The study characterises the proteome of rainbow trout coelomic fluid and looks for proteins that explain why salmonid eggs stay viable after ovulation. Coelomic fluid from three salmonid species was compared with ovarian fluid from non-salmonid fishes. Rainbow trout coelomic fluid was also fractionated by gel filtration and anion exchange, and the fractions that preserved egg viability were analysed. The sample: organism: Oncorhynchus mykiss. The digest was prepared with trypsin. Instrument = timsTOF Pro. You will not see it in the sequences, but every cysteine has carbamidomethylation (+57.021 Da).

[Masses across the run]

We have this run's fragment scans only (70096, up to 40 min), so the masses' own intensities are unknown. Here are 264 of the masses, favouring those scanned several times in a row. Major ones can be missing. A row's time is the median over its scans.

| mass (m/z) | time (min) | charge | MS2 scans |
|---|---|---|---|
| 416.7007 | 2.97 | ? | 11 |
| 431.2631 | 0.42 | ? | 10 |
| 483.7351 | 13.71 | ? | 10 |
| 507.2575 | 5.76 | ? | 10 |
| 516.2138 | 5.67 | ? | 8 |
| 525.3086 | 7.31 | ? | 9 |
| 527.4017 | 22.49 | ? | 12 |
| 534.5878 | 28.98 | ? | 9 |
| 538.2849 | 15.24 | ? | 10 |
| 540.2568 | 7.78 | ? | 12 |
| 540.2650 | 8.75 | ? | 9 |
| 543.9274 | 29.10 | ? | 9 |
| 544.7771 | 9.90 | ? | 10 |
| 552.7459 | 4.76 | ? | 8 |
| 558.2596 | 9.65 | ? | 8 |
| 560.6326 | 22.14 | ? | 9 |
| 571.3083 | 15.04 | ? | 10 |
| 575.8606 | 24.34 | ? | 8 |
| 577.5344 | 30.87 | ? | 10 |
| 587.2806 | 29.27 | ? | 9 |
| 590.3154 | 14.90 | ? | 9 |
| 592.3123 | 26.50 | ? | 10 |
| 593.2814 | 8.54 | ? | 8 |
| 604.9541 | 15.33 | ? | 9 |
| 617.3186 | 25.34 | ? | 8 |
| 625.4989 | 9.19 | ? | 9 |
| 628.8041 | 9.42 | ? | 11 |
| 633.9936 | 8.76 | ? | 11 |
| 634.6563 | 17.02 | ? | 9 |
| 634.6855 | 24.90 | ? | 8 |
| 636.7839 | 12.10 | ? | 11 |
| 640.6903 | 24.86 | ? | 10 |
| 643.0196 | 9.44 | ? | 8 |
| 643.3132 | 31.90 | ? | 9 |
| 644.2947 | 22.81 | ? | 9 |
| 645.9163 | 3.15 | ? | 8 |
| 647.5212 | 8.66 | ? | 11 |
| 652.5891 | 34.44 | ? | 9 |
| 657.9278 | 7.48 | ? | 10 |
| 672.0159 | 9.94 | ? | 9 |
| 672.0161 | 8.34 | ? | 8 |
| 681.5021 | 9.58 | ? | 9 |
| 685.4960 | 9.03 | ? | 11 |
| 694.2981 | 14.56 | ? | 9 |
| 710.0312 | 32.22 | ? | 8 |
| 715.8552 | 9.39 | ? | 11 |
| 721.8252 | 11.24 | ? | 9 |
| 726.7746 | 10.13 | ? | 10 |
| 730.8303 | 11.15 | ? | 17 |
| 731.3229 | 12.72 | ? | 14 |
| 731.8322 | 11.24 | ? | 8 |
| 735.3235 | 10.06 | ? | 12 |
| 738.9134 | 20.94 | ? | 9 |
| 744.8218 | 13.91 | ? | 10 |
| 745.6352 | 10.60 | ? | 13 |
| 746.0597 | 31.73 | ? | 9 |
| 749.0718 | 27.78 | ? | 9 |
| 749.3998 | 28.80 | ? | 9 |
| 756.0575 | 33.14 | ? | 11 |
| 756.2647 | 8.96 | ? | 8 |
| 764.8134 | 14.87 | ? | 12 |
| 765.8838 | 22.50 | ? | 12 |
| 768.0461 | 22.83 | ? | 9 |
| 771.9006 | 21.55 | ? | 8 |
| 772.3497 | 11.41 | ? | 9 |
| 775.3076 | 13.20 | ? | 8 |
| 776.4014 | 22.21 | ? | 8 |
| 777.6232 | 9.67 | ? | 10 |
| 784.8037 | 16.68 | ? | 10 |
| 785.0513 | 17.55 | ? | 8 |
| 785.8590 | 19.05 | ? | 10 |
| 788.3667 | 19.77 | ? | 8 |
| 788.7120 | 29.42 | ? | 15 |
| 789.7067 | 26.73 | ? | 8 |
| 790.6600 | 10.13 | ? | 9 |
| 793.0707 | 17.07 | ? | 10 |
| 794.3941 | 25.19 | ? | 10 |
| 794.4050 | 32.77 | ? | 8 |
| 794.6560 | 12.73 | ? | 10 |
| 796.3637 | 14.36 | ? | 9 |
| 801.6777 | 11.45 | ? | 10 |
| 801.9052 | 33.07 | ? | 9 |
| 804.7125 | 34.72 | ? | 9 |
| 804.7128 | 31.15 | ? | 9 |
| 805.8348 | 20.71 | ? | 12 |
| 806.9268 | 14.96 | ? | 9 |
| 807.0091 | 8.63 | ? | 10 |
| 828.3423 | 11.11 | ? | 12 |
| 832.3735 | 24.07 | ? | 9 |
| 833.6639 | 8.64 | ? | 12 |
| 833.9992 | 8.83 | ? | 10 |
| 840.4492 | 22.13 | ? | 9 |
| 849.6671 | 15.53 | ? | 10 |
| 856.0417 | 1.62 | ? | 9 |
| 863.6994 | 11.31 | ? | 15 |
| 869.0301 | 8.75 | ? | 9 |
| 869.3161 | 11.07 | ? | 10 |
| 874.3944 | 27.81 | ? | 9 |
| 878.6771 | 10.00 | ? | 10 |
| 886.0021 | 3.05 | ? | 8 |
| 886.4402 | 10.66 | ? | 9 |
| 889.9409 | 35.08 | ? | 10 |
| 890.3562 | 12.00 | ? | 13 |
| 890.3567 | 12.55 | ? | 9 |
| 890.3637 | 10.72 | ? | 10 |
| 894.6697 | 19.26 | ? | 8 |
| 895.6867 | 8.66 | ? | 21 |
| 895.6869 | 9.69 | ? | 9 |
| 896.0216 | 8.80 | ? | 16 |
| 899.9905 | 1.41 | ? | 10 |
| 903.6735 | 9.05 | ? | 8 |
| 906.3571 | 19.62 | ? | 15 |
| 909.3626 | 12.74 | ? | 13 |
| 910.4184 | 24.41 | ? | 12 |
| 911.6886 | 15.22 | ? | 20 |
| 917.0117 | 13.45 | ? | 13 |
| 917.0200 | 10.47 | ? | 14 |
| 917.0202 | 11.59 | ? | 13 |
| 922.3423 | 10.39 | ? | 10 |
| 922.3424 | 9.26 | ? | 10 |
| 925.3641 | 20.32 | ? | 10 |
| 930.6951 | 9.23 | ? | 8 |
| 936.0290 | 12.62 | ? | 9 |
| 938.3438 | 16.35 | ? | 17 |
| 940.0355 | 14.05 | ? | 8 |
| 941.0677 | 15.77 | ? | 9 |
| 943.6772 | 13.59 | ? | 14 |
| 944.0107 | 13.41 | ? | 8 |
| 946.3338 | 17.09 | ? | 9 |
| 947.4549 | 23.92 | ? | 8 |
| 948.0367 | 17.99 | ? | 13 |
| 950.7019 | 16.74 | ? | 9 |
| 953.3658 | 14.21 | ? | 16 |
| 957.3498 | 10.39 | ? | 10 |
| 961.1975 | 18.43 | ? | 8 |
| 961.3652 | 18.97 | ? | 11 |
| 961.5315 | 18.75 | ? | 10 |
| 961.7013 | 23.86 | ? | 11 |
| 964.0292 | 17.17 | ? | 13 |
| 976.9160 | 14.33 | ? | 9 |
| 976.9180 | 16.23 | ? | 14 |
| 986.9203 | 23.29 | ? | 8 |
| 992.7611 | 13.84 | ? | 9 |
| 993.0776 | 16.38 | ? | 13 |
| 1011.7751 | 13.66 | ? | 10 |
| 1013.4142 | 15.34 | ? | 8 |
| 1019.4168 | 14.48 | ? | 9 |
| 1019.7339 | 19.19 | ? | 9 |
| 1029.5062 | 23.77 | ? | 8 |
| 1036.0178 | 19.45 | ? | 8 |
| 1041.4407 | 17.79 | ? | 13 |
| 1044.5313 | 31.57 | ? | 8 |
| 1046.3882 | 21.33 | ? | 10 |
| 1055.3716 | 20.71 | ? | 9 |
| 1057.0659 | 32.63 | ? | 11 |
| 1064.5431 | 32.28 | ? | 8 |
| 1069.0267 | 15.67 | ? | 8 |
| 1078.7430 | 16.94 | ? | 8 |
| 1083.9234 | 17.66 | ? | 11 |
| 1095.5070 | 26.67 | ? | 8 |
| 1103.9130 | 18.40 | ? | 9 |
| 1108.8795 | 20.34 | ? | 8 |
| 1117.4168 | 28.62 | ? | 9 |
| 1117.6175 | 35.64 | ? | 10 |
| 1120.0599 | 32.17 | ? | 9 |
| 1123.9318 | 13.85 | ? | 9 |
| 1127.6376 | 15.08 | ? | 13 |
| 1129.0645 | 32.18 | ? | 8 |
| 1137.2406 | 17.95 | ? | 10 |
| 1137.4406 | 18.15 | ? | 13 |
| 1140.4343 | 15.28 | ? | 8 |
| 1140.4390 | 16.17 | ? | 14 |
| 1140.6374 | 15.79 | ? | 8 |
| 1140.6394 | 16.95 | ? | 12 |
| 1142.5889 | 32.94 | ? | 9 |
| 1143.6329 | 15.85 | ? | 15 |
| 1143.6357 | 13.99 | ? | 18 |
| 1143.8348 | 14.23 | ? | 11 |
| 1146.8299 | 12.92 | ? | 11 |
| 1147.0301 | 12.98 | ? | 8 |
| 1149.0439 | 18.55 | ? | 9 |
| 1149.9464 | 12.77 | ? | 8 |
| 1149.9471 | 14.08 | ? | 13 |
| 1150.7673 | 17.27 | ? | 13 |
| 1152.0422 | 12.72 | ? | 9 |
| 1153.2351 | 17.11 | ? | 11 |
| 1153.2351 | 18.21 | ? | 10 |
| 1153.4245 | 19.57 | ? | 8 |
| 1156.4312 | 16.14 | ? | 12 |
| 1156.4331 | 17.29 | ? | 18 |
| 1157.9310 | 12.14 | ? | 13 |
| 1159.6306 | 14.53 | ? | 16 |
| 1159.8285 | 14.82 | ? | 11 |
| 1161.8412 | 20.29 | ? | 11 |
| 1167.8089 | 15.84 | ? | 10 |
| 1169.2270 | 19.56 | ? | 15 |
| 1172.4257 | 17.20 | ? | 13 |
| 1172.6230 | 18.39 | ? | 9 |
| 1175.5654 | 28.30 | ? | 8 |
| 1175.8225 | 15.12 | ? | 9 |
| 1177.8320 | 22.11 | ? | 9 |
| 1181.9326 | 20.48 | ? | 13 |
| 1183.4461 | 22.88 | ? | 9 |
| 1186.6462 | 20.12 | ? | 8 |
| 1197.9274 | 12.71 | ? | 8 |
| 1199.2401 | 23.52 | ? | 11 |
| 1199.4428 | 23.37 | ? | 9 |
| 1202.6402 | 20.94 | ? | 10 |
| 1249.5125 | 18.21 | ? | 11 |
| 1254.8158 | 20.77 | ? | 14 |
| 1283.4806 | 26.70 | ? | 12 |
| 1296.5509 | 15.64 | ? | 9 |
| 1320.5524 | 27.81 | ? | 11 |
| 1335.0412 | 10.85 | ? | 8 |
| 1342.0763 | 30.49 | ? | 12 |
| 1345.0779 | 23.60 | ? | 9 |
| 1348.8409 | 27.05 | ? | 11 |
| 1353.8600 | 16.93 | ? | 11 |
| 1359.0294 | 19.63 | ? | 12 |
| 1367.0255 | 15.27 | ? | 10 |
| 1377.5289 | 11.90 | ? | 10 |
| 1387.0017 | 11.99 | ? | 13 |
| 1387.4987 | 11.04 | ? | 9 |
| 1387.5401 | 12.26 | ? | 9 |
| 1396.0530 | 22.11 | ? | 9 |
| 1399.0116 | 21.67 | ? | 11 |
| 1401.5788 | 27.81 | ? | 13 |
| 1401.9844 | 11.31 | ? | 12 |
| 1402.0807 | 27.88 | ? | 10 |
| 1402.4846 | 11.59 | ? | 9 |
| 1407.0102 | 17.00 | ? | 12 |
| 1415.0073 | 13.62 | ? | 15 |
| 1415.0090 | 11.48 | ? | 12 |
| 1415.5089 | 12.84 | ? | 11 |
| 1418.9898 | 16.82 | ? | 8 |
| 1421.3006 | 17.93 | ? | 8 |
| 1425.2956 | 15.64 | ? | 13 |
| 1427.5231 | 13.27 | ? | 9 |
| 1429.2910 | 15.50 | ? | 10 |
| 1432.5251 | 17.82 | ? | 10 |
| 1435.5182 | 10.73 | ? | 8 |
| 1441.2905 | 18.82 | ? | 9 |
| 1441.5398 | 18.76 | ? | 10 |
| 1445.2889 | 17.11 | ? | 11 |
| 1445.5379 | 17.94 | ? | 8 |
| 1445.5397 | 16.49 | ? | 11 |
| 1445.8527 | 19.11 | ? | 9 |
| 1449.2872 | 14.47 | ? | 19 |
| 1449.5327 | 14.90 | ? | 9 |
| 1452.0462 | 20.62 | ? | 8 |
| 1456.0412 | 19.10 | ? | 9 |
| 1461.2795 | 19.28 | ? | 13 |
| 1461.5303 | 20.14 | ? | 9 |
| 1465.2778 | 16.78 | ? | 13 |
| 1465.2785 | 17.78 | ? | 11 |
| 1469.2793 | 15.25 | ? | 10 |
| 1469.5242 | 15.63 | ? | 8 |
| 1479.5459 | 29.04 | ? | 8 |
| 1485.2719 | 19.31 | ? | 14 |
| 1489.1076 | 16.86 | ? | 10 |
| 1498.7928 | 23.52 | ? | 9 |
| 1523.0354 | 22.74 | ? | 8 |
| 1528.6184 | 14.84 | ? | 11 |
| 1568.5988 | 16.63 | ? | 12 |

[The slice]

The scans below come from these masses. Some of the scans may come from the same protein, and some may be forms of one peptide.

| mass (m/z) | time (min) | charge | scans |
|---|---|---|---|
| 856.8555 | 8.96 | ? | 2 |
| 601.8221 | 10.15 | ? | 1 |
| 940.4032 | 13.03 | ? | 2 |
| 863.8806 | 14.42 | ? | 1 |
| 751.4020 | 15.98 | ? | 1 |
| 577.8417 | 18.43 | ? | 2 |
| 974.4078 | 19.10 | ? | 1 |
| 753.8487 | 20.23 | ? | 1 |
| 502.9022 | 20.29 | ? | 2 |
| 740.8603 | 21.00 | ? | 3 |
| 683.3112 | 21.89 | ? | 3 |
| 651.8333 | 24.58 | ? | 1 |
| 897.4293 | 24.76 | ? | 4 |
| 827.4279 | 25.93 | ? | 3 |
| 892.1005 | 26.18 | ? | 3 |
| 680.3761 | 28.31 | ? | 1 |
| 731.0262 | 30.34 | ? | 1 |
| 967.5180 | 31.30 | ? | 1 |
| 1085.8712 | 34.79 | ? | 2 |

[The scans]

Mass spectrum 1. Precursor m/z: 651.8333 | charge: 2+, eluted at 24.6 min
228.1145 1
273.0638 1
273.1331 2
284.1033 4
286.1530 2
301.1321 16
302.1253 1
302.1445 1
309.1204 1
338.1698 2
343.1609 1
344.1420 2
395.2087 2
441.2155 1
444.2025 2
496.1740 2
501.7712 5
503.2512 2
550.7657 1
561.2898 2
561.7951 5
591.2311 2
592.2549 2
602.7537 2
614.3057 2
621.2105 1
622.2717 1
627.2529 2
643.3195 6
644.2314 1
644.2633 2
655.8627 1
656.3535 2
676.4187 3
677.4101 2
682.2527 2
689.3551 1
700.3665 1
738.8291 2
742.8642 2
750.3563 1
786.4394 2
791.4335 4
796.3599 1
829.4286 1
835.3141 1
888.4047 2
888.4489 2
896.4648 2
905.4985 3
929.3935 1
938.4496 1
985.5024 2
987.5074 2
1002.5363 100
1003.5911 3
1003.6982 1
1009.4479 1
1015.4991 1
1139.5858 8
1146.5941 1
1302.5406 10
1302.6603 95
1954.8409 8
Fragment assignments:
y5	676.4187
y6	791.4335
y7	905.4985
y8	1002.5363
y8^2	501.7712
y9	1139.5858
b2	301.1321
b5	627.2529
b7^2	444.2025
y2-NH3	286.1530
y7-NH3	888.4489
y8-NH3	985.5024
y9-H2O^2	561.2898
y9-NH3^2	561.7951
a2	273.1331
precursor-NH3^2	643.3195
precursor	1302.6603
internal NDL	343.1609
internal PNDLFL	700.3665
First choice: YHPNDLFLQR (prob. 0.99)

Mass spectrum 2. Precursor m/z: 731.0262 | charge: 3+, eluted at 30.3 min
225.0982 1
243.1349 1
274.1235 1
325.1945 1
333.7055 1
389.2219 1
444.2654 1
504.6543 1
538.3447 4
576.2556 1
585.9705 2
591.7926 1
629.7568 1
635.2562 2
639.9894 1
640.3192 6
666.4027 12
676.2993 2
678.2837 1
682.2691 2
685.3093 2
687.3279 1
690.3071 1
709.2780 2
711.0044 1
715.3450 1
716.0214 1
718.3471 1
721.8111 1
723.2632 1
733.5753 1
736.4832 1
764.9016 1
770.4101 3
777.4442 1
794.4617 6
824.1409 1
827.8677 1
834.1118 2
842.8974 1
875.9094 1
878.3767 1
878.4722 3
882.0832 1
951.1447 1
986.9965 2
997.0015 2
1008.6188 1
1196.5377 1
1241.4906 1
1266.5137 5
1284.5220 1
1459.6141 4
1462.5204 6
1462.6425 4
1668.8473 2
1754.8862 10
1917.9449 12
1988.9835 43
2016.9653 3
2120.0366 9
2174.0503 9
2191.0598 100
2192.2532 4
Fragment assignments:
y4	538.3447
y5	666.4027
y5^2	333.7055
y6	794.4617
y14	1754.8862
y15	1917.9449
y15^3	639.9894
y16	1988.9835
y17	2120.0366
b3	274.1235
b11	1284.5220
b17	2016.9653
y5-NH3^2	325.1945
y6-NH3	777.4442
y6-NH3^2	389.2219
b6-H2O	635.2562
b11-H2O	1266.5137
b12-H2O^2	690.3071
precursor	2191.0598
First choice: AMAYSEHETYTLQQLIHR (prob. 0.99)

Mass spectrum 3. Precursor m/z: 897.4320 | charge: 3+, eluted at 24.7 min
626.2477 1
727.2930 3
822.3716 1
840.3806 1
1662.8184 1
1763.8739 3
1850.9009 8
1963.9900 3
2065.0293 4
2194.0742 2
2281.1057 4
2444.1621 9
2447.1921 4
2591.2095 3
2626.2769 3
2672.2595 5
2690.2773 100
Fragment assignments:
y14	1662.8184
y15	1763.8739
y16	1850.9009
y17	1963.9900
y18	2065.0293
y19	2194.0742
y20	2281.1057
y21	2444.1621
y22	2591.2095
b5	626.2477
b6	727.2930
b7	840.3806
b7-H2O	822.3716
precursor	2690.2773
First choice: VM[Oxidation]YSETISTDEPIEARPDSHIQR (prob. 0.90)

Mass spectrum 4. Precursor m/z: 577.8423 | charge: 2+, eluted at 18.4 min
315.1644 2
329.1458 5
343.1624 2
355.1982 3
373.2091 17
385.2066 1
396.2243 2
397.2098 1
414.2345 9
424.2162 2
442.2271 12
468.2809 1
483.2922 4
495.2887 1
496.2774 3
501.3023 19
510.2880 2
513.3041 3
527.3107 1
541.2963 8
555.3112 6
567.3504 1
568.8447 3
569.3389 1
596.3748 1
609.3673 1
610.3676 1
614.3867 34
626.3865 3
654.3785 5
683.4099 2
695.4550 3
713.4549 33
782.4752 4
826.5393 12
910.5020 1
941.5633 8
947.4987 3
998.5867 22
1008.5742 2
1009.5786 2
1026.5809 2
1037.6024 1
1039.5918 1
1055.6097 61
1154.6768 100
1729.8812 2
Fragment assignments:
y3	373.2091
y4	501.3023
y5	614.3867
y6	713.4549
y7	826.5393
y8	941.5633
y9	998.5867
y10	1055.6097
b4	329.1458
b5	442.2271
b6	541.2963
b7	654.3785
b8	782.4752
b10	1008.5742
y3-H2O	355.1982
y4-H2O	483.2922
y5-H2O	596.3748
y10-H2O	1037.6024
b5-H2O	424.2162
b10-NH3^2	496.2774
a5	414.2345
a6	513.3041
a7	626.3865
precursor	1154.6768
internal GGDL	343.1624
internal GDLV	385.2066
internal LKPE	468.2809
b10 iso1	1009.5786
First choice: VGGDLVLKPEK (prob. 0.99)

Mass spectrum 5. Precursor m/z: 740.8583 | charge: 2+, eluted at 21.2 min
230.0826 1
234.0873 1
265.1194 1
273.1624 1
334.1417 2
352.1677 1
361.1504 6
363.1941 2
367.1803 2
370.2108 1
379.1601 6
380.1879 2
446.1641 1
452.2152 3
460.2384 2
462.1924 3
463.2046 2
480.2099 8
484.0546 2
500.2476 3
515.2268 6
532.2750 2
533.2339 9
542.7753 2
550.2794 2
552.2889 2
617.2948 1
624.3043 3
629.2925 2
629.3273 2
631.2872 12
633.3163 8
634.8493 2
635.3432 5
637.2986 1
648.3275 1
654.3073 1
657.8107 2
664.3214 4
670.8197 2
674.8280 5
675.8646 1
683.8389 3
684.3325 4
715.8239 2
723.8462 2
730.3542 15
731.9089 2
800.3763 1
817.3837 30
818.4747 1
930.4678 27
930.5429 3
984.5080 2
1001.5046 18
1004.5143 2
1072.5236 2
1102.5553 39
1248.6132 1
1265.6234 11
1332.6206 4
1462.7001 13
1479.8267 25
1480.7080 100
Fragment assignments:
y3	363.1941
y4	500.2476
y5	631.2872
y6	730.3542
y7	817.3837
y8	930.4678
y9	1001.5046
y10	1102.5553
y11	1265.6234
y11^2	633.3163
y12^2	683.8389
b3	379.1601
b4	480.2099
b6	664.3214
y7-NH3	800.3763
y10-H2O^2	542.7753
y11-NH3	1248.6132
y11-H2O^2	624.3043
y12-H2O^2	674.8280
b3-H2O	361.1504
b4-H2O	462.1924
b5-H2O	533.2339
a4	452.2152
precursor	1480.7080
internal TY	265.1194
First choice: NTYTALSVMHSEK (prob. 0.99)

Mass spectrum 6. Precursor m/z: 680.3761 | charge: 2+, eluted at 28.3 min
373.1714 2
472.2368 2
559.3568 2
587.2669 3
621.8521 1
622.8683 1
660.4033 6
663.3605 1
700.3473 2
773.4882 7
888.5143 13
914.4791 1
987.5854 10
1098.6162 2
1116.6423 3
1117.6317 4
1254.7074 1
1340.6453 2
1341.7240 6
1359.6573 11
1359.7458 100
Fragment assignments:
y5	559.3568
y6	660.4033
y7	773.4882
y8	888.5143
y9	987.5854
y11^2	622.8683
b3	373.1714
b4	472.2368
b5	587.2669
b6	700.3473
b8	914.4791
y10-H2O	1098.6162
precursor	1359.7458
First choice: DKEVDITIGLTR (prob. 0.99)

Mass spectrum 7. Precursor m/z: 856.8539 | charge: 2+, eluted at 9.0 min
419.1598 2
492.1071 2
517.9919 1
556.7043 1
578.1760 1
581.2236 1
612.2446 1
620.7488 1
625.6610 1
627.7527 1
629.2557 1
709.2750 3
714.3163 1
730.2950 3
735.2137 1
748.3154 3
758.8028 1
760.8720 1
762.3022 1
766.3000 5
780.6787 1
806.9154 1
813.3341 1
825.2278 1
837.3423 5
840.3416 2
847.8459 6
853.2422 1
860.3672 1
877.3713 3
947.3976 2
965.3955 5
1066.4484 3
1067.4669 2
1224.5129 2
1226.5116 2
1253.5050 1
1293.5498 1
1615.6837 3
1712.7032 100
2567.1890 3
Fragment assignments:
y6	709.2750
y7	766.3000
y8	837.3423
y10	965.3955
y11	1066.4484
y13	1224.5129
b9	748.3154
b12	947.3976
y14-H2O	1293.5498
b8-H2O	629.2557
b9-H2O	730.2950
precursor-H2O^2	847.8459
precursor	1712.7032
First choice: AGADSSSATGAAGSCEGEK (prob. 0.90)

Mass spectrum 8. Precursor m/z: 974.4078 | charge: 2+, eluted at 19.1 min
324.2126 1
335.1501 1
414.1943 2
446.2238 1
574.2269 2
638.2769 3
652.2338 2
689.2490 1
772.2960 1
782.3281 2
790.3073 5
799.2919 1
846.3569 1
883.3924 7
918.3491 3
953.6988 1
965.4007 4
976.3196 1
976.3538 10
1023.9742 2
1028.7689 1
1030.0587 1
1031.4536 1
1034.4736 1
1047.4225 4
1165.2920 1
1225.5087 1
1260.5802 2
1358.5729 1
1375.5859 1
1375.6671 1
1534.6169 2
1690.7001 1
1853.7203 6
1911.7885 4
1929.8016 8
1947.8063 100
Fragment assignments:
y5	638.2769
y7	782.3281
y8	883.3924
y13	1534.6169
y15	1690.7001
b4	414.1943
b5	574.2269
b6	689.2490
b7	790.3073
b8	918.3491
b7-H2O	772.2960
b9-H2O	1047.4225
precursor-H2O^2	965.4007
precursor	1947.8063
First choice: EQGVCDTQFTGSTCETK (prob. 0.99)

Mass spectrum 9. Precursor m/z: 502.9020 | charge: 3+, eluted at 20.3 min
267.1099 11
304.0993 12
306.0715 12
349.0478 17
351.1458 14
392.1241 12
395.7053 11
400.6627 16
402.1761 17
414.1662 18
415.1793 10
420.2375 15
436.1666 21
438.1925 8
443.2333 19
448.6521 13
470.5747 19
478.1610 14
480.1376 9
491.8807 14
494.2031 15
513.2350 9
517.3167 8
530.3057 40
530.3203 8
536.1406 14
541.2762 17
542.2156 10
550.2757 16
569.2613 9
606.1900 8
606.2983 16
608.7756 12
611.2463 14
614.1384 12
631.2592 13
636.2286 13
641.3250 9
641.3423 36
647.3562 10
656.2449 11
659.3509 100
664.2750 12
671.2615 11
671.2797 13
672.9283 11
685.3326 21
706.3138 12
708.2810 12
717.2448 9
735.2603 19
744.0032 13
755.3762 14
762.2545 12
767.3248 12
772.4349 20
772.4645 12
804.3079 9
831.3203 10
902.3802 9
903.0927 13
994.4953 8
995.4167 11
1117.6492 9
Fragment assignments:
y4	530.3057
y5	659.3509
y6	772.4349
b4	478.1610
b6	735.2603
b10^2	631.2592
y5-H2O	641.3423
y9-NH3^2	550.2757
b6-CH4SO	671.2615
b6-H2O	717.2448
b7-NH3	831.3203
First choice: M[Oxidation]DQSQEIEFHVK (prob. 0.90)

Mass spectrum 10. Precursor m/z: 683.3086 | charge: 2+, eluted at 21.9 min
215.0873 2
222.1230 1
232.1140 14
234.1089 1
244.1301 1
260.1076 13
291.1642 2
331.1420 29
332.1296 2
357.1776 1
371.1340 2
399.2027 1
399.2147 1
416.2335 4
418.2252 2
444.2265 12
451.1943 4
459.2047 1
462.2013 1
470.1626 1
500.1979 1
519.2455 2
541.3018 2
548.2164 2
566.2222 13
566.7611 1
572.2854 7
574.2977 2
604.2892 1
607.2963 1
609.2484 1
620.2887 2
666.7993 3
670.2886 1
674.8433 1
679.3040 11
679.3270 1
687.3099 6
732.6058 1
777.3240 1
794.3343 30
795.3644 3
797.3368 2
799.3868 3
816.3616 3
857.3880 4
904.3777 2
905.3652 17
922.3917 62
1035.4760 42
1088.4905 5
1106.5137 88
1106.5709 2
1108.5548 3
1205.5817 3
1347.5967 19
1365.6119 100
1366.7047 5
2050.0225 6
Fragment assignments:
y3	291.1642
y4	451.1943
y5	566.2222
y6	679.3040
y7	794.3343
y8	922.3917
y9	1035.4760
y10	1106.5137
y11	1205.5817
b2	260.1076
b3	331.1420
b4	444.2265
b5	572.2854
b6	687.3099
y5-H2O	548.2164
y8-H2O	904.3777
y8-NH3	905.3652
b6-NH3	670.2886
a2	232.1140
a4	416.2335
precursor	1365.6119
internal IQD	357.1776
First choice: CVAIQDIDCSGK (prob. 0.99)

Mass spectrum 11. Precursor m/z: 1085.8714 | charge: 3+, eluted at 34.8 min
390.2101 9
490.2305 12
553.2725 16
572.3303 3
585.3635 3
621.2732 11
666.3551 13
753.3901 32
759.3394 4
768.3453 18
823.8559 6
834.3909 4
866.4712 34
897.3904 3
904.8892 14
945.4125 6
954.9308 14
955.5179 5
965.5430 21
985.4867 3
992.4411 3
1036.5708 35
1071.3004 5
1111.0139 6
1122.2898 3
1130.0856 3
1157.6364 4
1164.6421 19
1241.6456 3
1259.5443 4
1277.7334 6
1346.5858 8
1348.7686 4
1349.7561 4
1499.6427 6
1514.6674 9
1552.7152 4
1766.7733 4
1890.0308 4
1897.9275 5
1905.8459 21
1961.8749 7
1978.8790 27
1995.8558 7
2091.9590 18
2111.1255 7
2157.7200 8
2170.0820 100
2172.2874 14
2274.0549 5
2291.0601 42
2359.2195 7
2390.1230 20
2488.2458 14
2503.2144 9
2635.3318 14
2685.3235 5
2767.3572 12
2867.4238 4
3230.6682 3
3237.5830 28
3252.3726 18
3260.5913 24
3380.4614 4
Fragment assignments:
y4	390.2101
y5	553.2725
y6	666.3551
y7	753.3901
y8	866.4712
y9	965.5430
y10	1036.5708
y11	1164.6421
y12	1277.7334
y13	1348.7686
y18^2	955.5179
y20	2111.1255
y22	2359.2195
y23	2488.2458
y24	2635.3318
b4	490.2305
b5	621.2732
b6	768.3453
b7	897.3904
b10	1259.5443
b11	1346.5858
b13	1514.6674
b17	1978.8790
b18	2091.9590
b20	2291.0601
b21	2390.1230
b22	2503.2144
b17-NH3	1961.8749
b20-NH3	2274.0549
b24-H2O	2685.3235
First choice: M[Oxidation]TQIMFETFNSPAMYVAIQAVLSLYASGR (prob. 0.95)

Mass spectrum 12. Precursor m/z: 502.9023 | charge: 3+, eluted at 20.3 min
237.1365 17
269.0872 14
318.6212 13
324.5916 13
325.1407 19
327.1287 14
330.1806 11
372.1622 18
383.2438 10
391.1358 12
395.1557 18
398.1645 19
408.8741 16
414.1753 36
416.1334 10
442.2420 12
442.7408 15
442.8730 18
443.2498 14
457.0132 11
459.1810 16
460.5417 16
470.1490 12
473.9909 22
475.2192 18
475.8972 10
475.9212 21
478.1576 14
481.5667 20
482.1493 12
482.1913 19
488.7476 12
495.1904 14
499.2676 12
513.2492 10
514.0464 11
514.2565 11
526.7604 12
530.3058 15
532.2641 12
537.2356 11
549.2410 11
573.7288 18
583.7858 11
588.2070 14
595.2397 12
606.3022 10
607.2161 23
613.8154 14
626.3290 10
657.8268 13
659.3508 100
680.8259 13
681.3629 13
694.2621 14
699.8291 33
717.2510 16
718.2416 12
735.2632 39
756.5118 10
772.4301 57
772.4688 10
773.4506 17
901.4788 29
The same precursor as scan 9 and at about the same time. The peaks in common include scan 9's b4, b6, y4, y5 and y6.
Fragment assignments:
y3	383.2438
y4	530.3058
y5	659.3508
y5^2	330.1806
y6	772.4301
y7	901.4788
b3	391.1358
b4	478.1576
b6	735.2632
y7-H2O^2	442.2420
y10-H2O^2	613.8154
b3-CH4SO	327.1287
b5-H2O	588.2070
b6-H2O	717.2510
b6-NH3	718.2416
precursor-CH4SO^3	481.5667
internal EFH	414.1753
internal DQSQ	459.1810
internal EFHV	513.2492
First choice: M[Oxidation]DQSQEIEFHVK (prob. 0.99)

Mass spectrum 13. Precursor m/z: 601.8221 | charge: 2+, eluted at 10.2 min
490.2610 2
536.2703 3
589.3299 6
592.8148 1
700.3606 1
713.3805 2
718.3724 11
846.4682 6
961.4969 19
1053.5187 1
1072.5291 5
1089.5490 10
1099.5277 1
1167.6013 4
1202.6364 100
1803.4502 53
Fragment assignments:
y4	490.2610
y5	589.3299
y6	718.3724
y7	846.4682
y8	961.4969
y9	1089.5490
b6	713.3805
y6-H2O	700.3606
y9-NH3	1072.5291
y9-H2O^2	536.2703
precursor-H2O^2	592.8148
precursor	1202.6364
First choice: IQDKEVEVSR (prob. 0.99)

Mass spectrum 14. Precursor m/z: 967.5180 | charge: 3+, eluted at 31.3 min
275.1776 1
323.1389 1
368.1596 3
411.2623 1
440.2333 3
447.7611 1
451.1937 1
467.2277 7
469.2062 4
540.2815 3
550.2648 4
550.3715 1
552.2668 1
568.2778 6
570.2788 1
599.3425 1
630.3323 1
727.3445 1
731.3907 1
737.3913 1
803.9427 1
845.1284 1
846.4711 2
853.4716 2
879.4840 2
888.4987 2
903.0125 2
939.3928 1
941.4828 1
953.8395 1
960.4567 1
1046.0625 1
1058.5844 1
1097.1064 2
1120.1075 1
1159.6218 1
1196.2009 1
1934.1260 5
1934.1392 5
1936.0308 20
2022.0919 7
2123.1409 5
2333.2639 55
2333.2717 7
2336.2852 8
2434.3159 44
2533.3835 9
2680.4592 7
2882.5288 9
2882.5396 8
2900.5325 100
Fragment assignments:
y8^2	447.7611
y19	2022.0919
y20	2123.1409
y22	2333.2639
y23	2434.3159
y24	2533.3835
y24^3	845.1284
y25	2680.4592
b3	368.1596
b4	467.2277
b5	568.2778
b5-H2O	550.2648
a5	540.2815
precursor	2900.5325
internal VTPL	411.2623
First choice: YGFVTPLTSMVVTKPQGEASQVAHKPK (prob. 0.90)

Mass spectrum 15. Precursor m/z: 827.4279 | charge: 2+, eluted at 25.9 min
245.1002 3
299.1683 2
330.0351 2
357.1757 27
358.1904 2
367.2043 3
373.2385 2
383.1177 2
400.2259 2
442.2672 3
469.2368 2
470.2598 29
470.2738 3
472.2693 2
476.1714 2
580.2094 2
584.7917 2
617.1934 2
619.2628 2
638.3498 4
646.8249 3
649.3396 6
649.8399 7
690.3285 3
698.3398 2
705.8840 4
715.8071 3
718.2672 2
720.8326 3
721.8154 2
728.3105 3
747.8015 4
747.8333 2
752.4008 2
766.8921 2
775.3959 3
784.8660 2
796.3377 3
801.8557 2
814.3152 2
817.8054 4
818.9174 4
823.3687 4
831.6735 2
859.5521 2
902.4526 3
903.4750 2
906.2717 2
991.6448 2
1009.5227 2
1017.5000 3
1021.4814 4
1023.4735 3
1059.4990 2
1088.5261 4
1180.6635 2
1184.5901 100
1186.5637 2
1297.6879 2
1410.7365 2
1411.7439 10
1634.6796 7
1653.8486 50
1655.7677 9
Fragment assignments:
y8	902.4526
y11	1184.5901
y12	1297.6879
y12^2	649.3396
y13	1410.7365
y13^2	705.8840
b3	357.1757
b4	470.2598
b6	638.3498
b7	752.4008
a4	442.2672
precursor-NH3^2	818.9174
precursor	1653.8486
y12^2 iso1	649.8399
First choice: NELLPANQENLEAAK (prob. 0.90)

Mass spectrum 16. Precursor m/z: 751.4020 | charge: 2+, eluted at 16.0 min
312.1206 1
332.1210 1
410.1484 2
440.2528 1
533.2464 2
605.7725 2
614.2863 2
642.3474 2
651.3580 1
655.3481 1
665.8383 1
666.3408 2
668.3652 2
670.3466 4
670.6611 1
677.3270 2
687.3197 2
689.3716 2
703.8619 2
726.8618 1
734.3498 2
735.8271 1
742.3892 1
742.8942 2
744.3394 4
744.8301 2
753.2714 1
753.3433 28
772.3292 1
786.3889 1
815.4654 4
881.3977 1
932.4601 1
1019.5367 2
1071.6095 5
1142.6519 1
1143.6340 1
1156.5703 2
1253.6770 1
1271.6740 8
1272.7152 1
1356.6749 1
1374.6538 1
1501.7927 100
Fragment assignments:
y10	1071.6095
y11	1142.6519
y12	1271.6740
y12-H2O	1253.6770
precursor-H2O^2	742.3892
precursor-NH3^2	742.8942
precursor	1501.7927
First choice: MVEAEKPVAAETVK (prob. 0.60)

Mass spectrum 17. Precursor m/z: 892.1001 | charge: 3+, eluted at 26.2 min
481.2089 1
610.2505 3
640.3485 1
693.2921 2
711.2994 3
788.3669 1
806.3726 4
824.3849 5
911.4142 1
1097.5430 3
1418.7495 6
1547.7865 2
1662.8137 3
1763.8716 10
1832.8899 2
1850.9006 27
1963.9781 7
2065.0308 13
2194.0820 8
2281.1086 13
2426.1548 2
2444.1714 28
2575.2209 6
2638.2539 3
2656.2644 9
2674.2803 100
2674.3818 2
Against scan 3, the neutral mass is about 16.00 Da lighter. Shared peaks include that scan's y14, y15, y16, y17, y18, y19, y20 and y21. Shifted by that mass: that scan's b5 to 610.2505, b6 to 711.2994, b7 to 824.3849, y22 to 2575.2209.
Fragment assignments:
y5	640.3485
y12	1418.7495
y13	1547.7865
y14	1662.8137
y15	1763.8716
y16	1850.9006
y17	1963.9781
y18	2065.0308
y19	2194.0820
y19^2	1097.5430
y20	2281.1086
y21	2444.1714
y22	2575.2209
b4	481.2089
b5	610.2505
b6	711.2994
b7	824.3849
b8	911.4142
y16-H2O	1832.8899
y21-H2O	2426.1548
b6-H2O	693.2921
b7-H2O	806.3726
precursor	2674.2803
First choice: VMYSETISTDEPIEARPDSHIQR (prob. 0.99)

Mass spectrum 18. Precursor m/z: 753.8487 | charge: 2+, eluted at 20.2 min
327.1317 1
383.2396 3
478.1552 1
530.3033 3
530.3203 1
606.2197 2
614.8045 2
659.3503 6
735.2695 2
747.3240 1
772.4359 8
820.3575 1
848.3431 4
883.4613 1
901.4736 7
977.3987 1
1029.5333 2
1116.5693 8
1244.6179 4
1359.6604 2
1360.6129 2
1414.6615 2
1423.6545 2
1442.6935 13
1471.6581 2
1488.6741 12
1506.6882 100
Same neutral mass as scan 9, at another charge and at about the same time. Shared peaks include that scan's b4, b6, y4, y5 and y6.
Fragment assignments:
y3	383.2396
y4	530.3033
y5	659.3503
y6	772.4359
y7	901.4736
y8	1029.5333
y9	1116.5693
y10	1244.6179
y11	1359.6604
b4	478.1552
b5	606.2197
b6	735.2695
b7	848.3431
b8	977.3987
y7-H2O	883.4613
b3-CH4SO	327.1317
precursor	1506.6882
First choice: M[Oxidation]DQSQEIEFHVK (prob. 0.99)

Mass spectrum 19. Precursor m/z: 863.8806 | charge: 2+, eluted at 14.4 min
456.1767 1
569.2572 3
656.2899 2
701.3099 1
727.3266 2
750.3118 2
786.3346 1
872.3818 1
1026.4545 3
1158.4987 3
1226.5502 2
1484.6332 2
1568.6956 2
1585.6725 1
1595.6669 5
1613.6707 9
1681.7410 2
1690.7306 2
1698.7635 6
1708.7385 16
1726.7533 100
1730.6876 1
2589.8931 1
Fragment assignments:
y11	1158.4987
b5	569.2572
b6	656.2899
b12-H2O	1226.5502
precursor	1726.7533
First choice: HWSGTSTSPTAMAVMY (prob. 0.60); or IEEEDSLSFTSSQSAP (prob. 0.10)

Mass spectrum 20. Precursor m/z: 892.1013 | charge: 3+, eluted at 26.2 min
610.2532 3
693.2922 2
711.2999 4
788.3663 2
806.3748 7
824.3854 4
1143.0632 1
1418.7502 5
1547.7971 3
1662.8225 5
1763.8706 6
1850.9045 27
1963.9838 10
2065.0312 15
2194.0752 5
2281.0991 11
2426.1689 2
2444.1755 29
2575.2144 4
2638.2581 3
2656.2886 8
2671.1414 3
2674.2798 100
The same precursor as scan 17 and at about the same time. Recurring here: scan 17's y15, y16, y17, y18, y19, y20, y21 and y22.
Fragment assignments:
y12	1418.7502
y13	1547.7971
y14	1662.8225
y15	1763.8706
y16	1850.9045
y17	1963.9838
y18	2065.0312
y19	2194.0752
y20	2281.0991
y21	2444.1755
y22	2575.2144
b5	610.2532
b6	711.2999
b7	824.3854
y21-H2O	2426.1689
b6-H2O	693.2922
b7-H2O	806.3748
precursor	2674.2798
First choice: VMYSETISTDEPIEARPDSHIQR (prob. 0.99)

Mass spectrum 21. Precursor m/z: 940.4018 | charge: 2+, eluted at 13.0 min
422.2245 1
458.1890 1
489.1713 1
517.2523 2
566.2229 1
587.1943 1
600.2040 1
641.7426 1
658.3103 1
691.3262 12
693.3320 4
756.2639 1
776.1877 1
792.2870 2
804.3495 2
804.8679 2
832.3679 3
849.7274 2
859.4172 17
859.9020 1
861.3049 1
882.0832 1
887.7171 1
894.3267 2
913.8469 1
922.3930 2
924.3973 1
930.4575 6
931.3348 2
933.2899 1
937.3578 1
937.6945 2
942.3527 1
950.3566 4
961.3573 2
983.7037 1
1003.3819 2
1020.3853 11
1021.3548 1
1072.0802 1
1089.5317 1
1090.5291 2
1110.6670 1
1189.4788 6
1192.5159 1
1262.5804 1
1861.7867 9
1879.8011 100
Fragment assignments:
y4	422.2245
y7	691.3262
y9	859.4172
y10	930.4575
y14	1262.5804
y18^2	832.3679
b5	458.1890
b8	792.2870
b10	950.3566
b13	1189.4788
b6-H2O	600.2040
b9-H2O	861.3049
b11-H2O	1003.3819
precursor	1879.8011
First choice: DTGPSCSSSAAPAPGDTSSK (prob. 0.90)

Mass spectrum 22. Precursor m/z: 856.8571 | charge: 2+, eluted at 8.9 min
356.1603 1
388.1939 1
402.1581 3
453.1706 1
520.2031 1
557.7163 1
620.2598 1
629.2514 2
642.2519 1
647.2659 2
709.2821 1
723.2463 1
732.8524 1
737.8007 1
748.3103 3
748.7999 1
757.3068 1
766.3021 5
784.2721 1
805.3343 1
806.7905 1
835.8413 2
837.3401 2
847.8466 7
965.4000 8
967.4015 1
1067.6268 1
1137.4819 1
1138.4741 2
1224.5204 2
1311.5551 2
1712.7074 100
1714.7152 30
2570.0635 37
Same precursor as scan 7 and at about the same time. The peaks in common include that scan's b9, y6, y7, y8, y10 and y13.
Fragment assignments:
y6	709.2821
y7	766.3021
y8	837.3401
y10	965.4000
y12	1137.4819
y13	1224.5204
y14	1311.5551
y16^2	757.3068
b5	402.1581
b8	647.2659
b9	748.3103
b10	805.3343
y16-NH3^2	748.7999
b8-H2O	629.2514
precursor-H2O^2	847.8466
precursor	1712.7074
First choice: AGADSSSATGAAGSCEGEK (prob. 0.99)

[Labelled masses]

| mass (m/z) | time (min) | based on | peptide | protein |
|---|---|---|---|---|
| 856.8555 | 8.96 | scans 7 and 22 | AGADSSSATGAAGSCEGEK | Protein phosphatase 1G (A0A8C7SPV1) |
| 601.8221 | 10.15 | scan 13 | IQDKEVEVSR | Inter-alpha-trypsin inhibitor heavy chain H3-like (A0A8C7NZF6) |
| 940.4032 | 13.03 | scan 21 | DTGPSCSSSAAPAPGDTSSK | Protein phosphatase 1G (A0A8C7SPV1) |
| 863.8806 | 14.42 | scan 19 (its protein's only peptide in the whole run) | HWSGTSTSPTAMAVMY (uncertain) | nrbp2a, if the peptide is right (rests on one peptide) |
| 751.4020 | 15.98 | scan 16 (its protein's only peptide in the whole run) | MVEAEKPVAAETVK (uncertain) | 2',3'-cyclic-nucleotide 3'-phosphodiesterase (A0A8C7P3Z8), if the peptide is right (rests on one peptide) |
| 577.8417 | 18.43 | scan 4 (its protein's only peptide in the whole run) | VGGDLVLKPEK | Ig-like domain-containing protein (A0A060XYF3) (rests on one peptide) |
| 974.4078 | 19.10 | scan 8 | EQGVCDTQFTGSTCETK | fbln1 |
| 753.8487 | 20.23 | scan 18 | M[Oxidation]DQSQEIEFHVK | Inter-alpha-trypsin inhibitor heavy chain H3-like (A0A8C7NZF6) |
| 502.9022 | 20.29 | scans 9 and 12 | M[Oxidation]DQSQEIEFHVK | Inter-alpha-trypsin inhibitor heavy chain H3-like (A0A8C7NZF6) |
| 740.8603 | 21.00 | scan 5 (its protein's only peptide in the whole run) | NTYTALSVMHSEK | hbb4 (or a close relative) (rests on one peptide) |
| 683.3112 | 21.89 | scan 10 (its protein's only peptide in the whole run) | CVAIQDIDCSGK | Clusterin (Q5NDK4) (rests on one peptide) |
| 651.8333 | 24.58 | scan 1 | YHPNDLFLQR | dipeptidyl-peptidase I (A0A8C7TZI6) |
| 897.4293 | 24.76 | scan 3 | VM[Oxidation]YSETISTDEPIEARPDSHIQR | Inter-alpha-trypsin inhibitor heavy chain H3-like (A0A8C7NZF6) |
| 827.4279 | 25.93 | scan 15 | NELLPANQENLEAAK | Inter-alpha-trypsin inhibitor heavy chain H3-like (A0A8C7NZF6) |
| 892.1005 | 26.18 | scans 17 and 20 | VMYSETISTDEPIEARPDSHIQR | Inter-alpha-trypsin inhibitor heavy chain H3-like (A0A8C7NZF6) |
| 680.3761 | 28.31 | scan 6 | DKEVDITIGLTR | Inter-alpha-trypsin inhibitor heavy chain H3-like (A0A8C7NZF6) |
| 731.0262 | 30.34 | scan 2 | AMAYSEHETYTLQQLIHR | dipeptidyl-peptidase I (A0A8C7TZI6) |
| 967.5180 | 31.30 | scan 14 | YGFVTPLTSMVVTKPQGEASQVAHKPK | Inter-alpha-trypsin inhibitor heavy chain H3-like (A0A8C7NZF6) |
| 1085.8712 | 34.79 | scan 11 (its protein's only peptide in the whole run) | M[Oxidation]TQIMFETFNSPAMYVAIQAVLSLYASGR | ACT (rests on one peptide) |

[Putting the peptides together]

- Scans 1 and 2: 2 peptides of dipeptidyl-peptidase I (A0A8C7TZI6, Oncorhynchus mykiss). These scans cover residues 151-160 and 181-198 of its 457 residues.
- Scans 3, 6, 9, 12, 13, 14, 15, 17, 18 and 20: 6 peptides of Inter-alpha-trypsin inhibitor heavy chain H3-like (LOC110528433, A0A8C7NZF6, Oncorhynchus mykiss). These scans cover residues 58-69, 321-335, 508-530, 566-592, 784-795 and 845-854 of its 891 residues.
- Scans 7, 21 and 22: 2 peptides of Protein phosphatase 1G (A0A8C7SPV1, Oncorhynchus mykiss). These scans cover residues 220-258 of its 530 residues.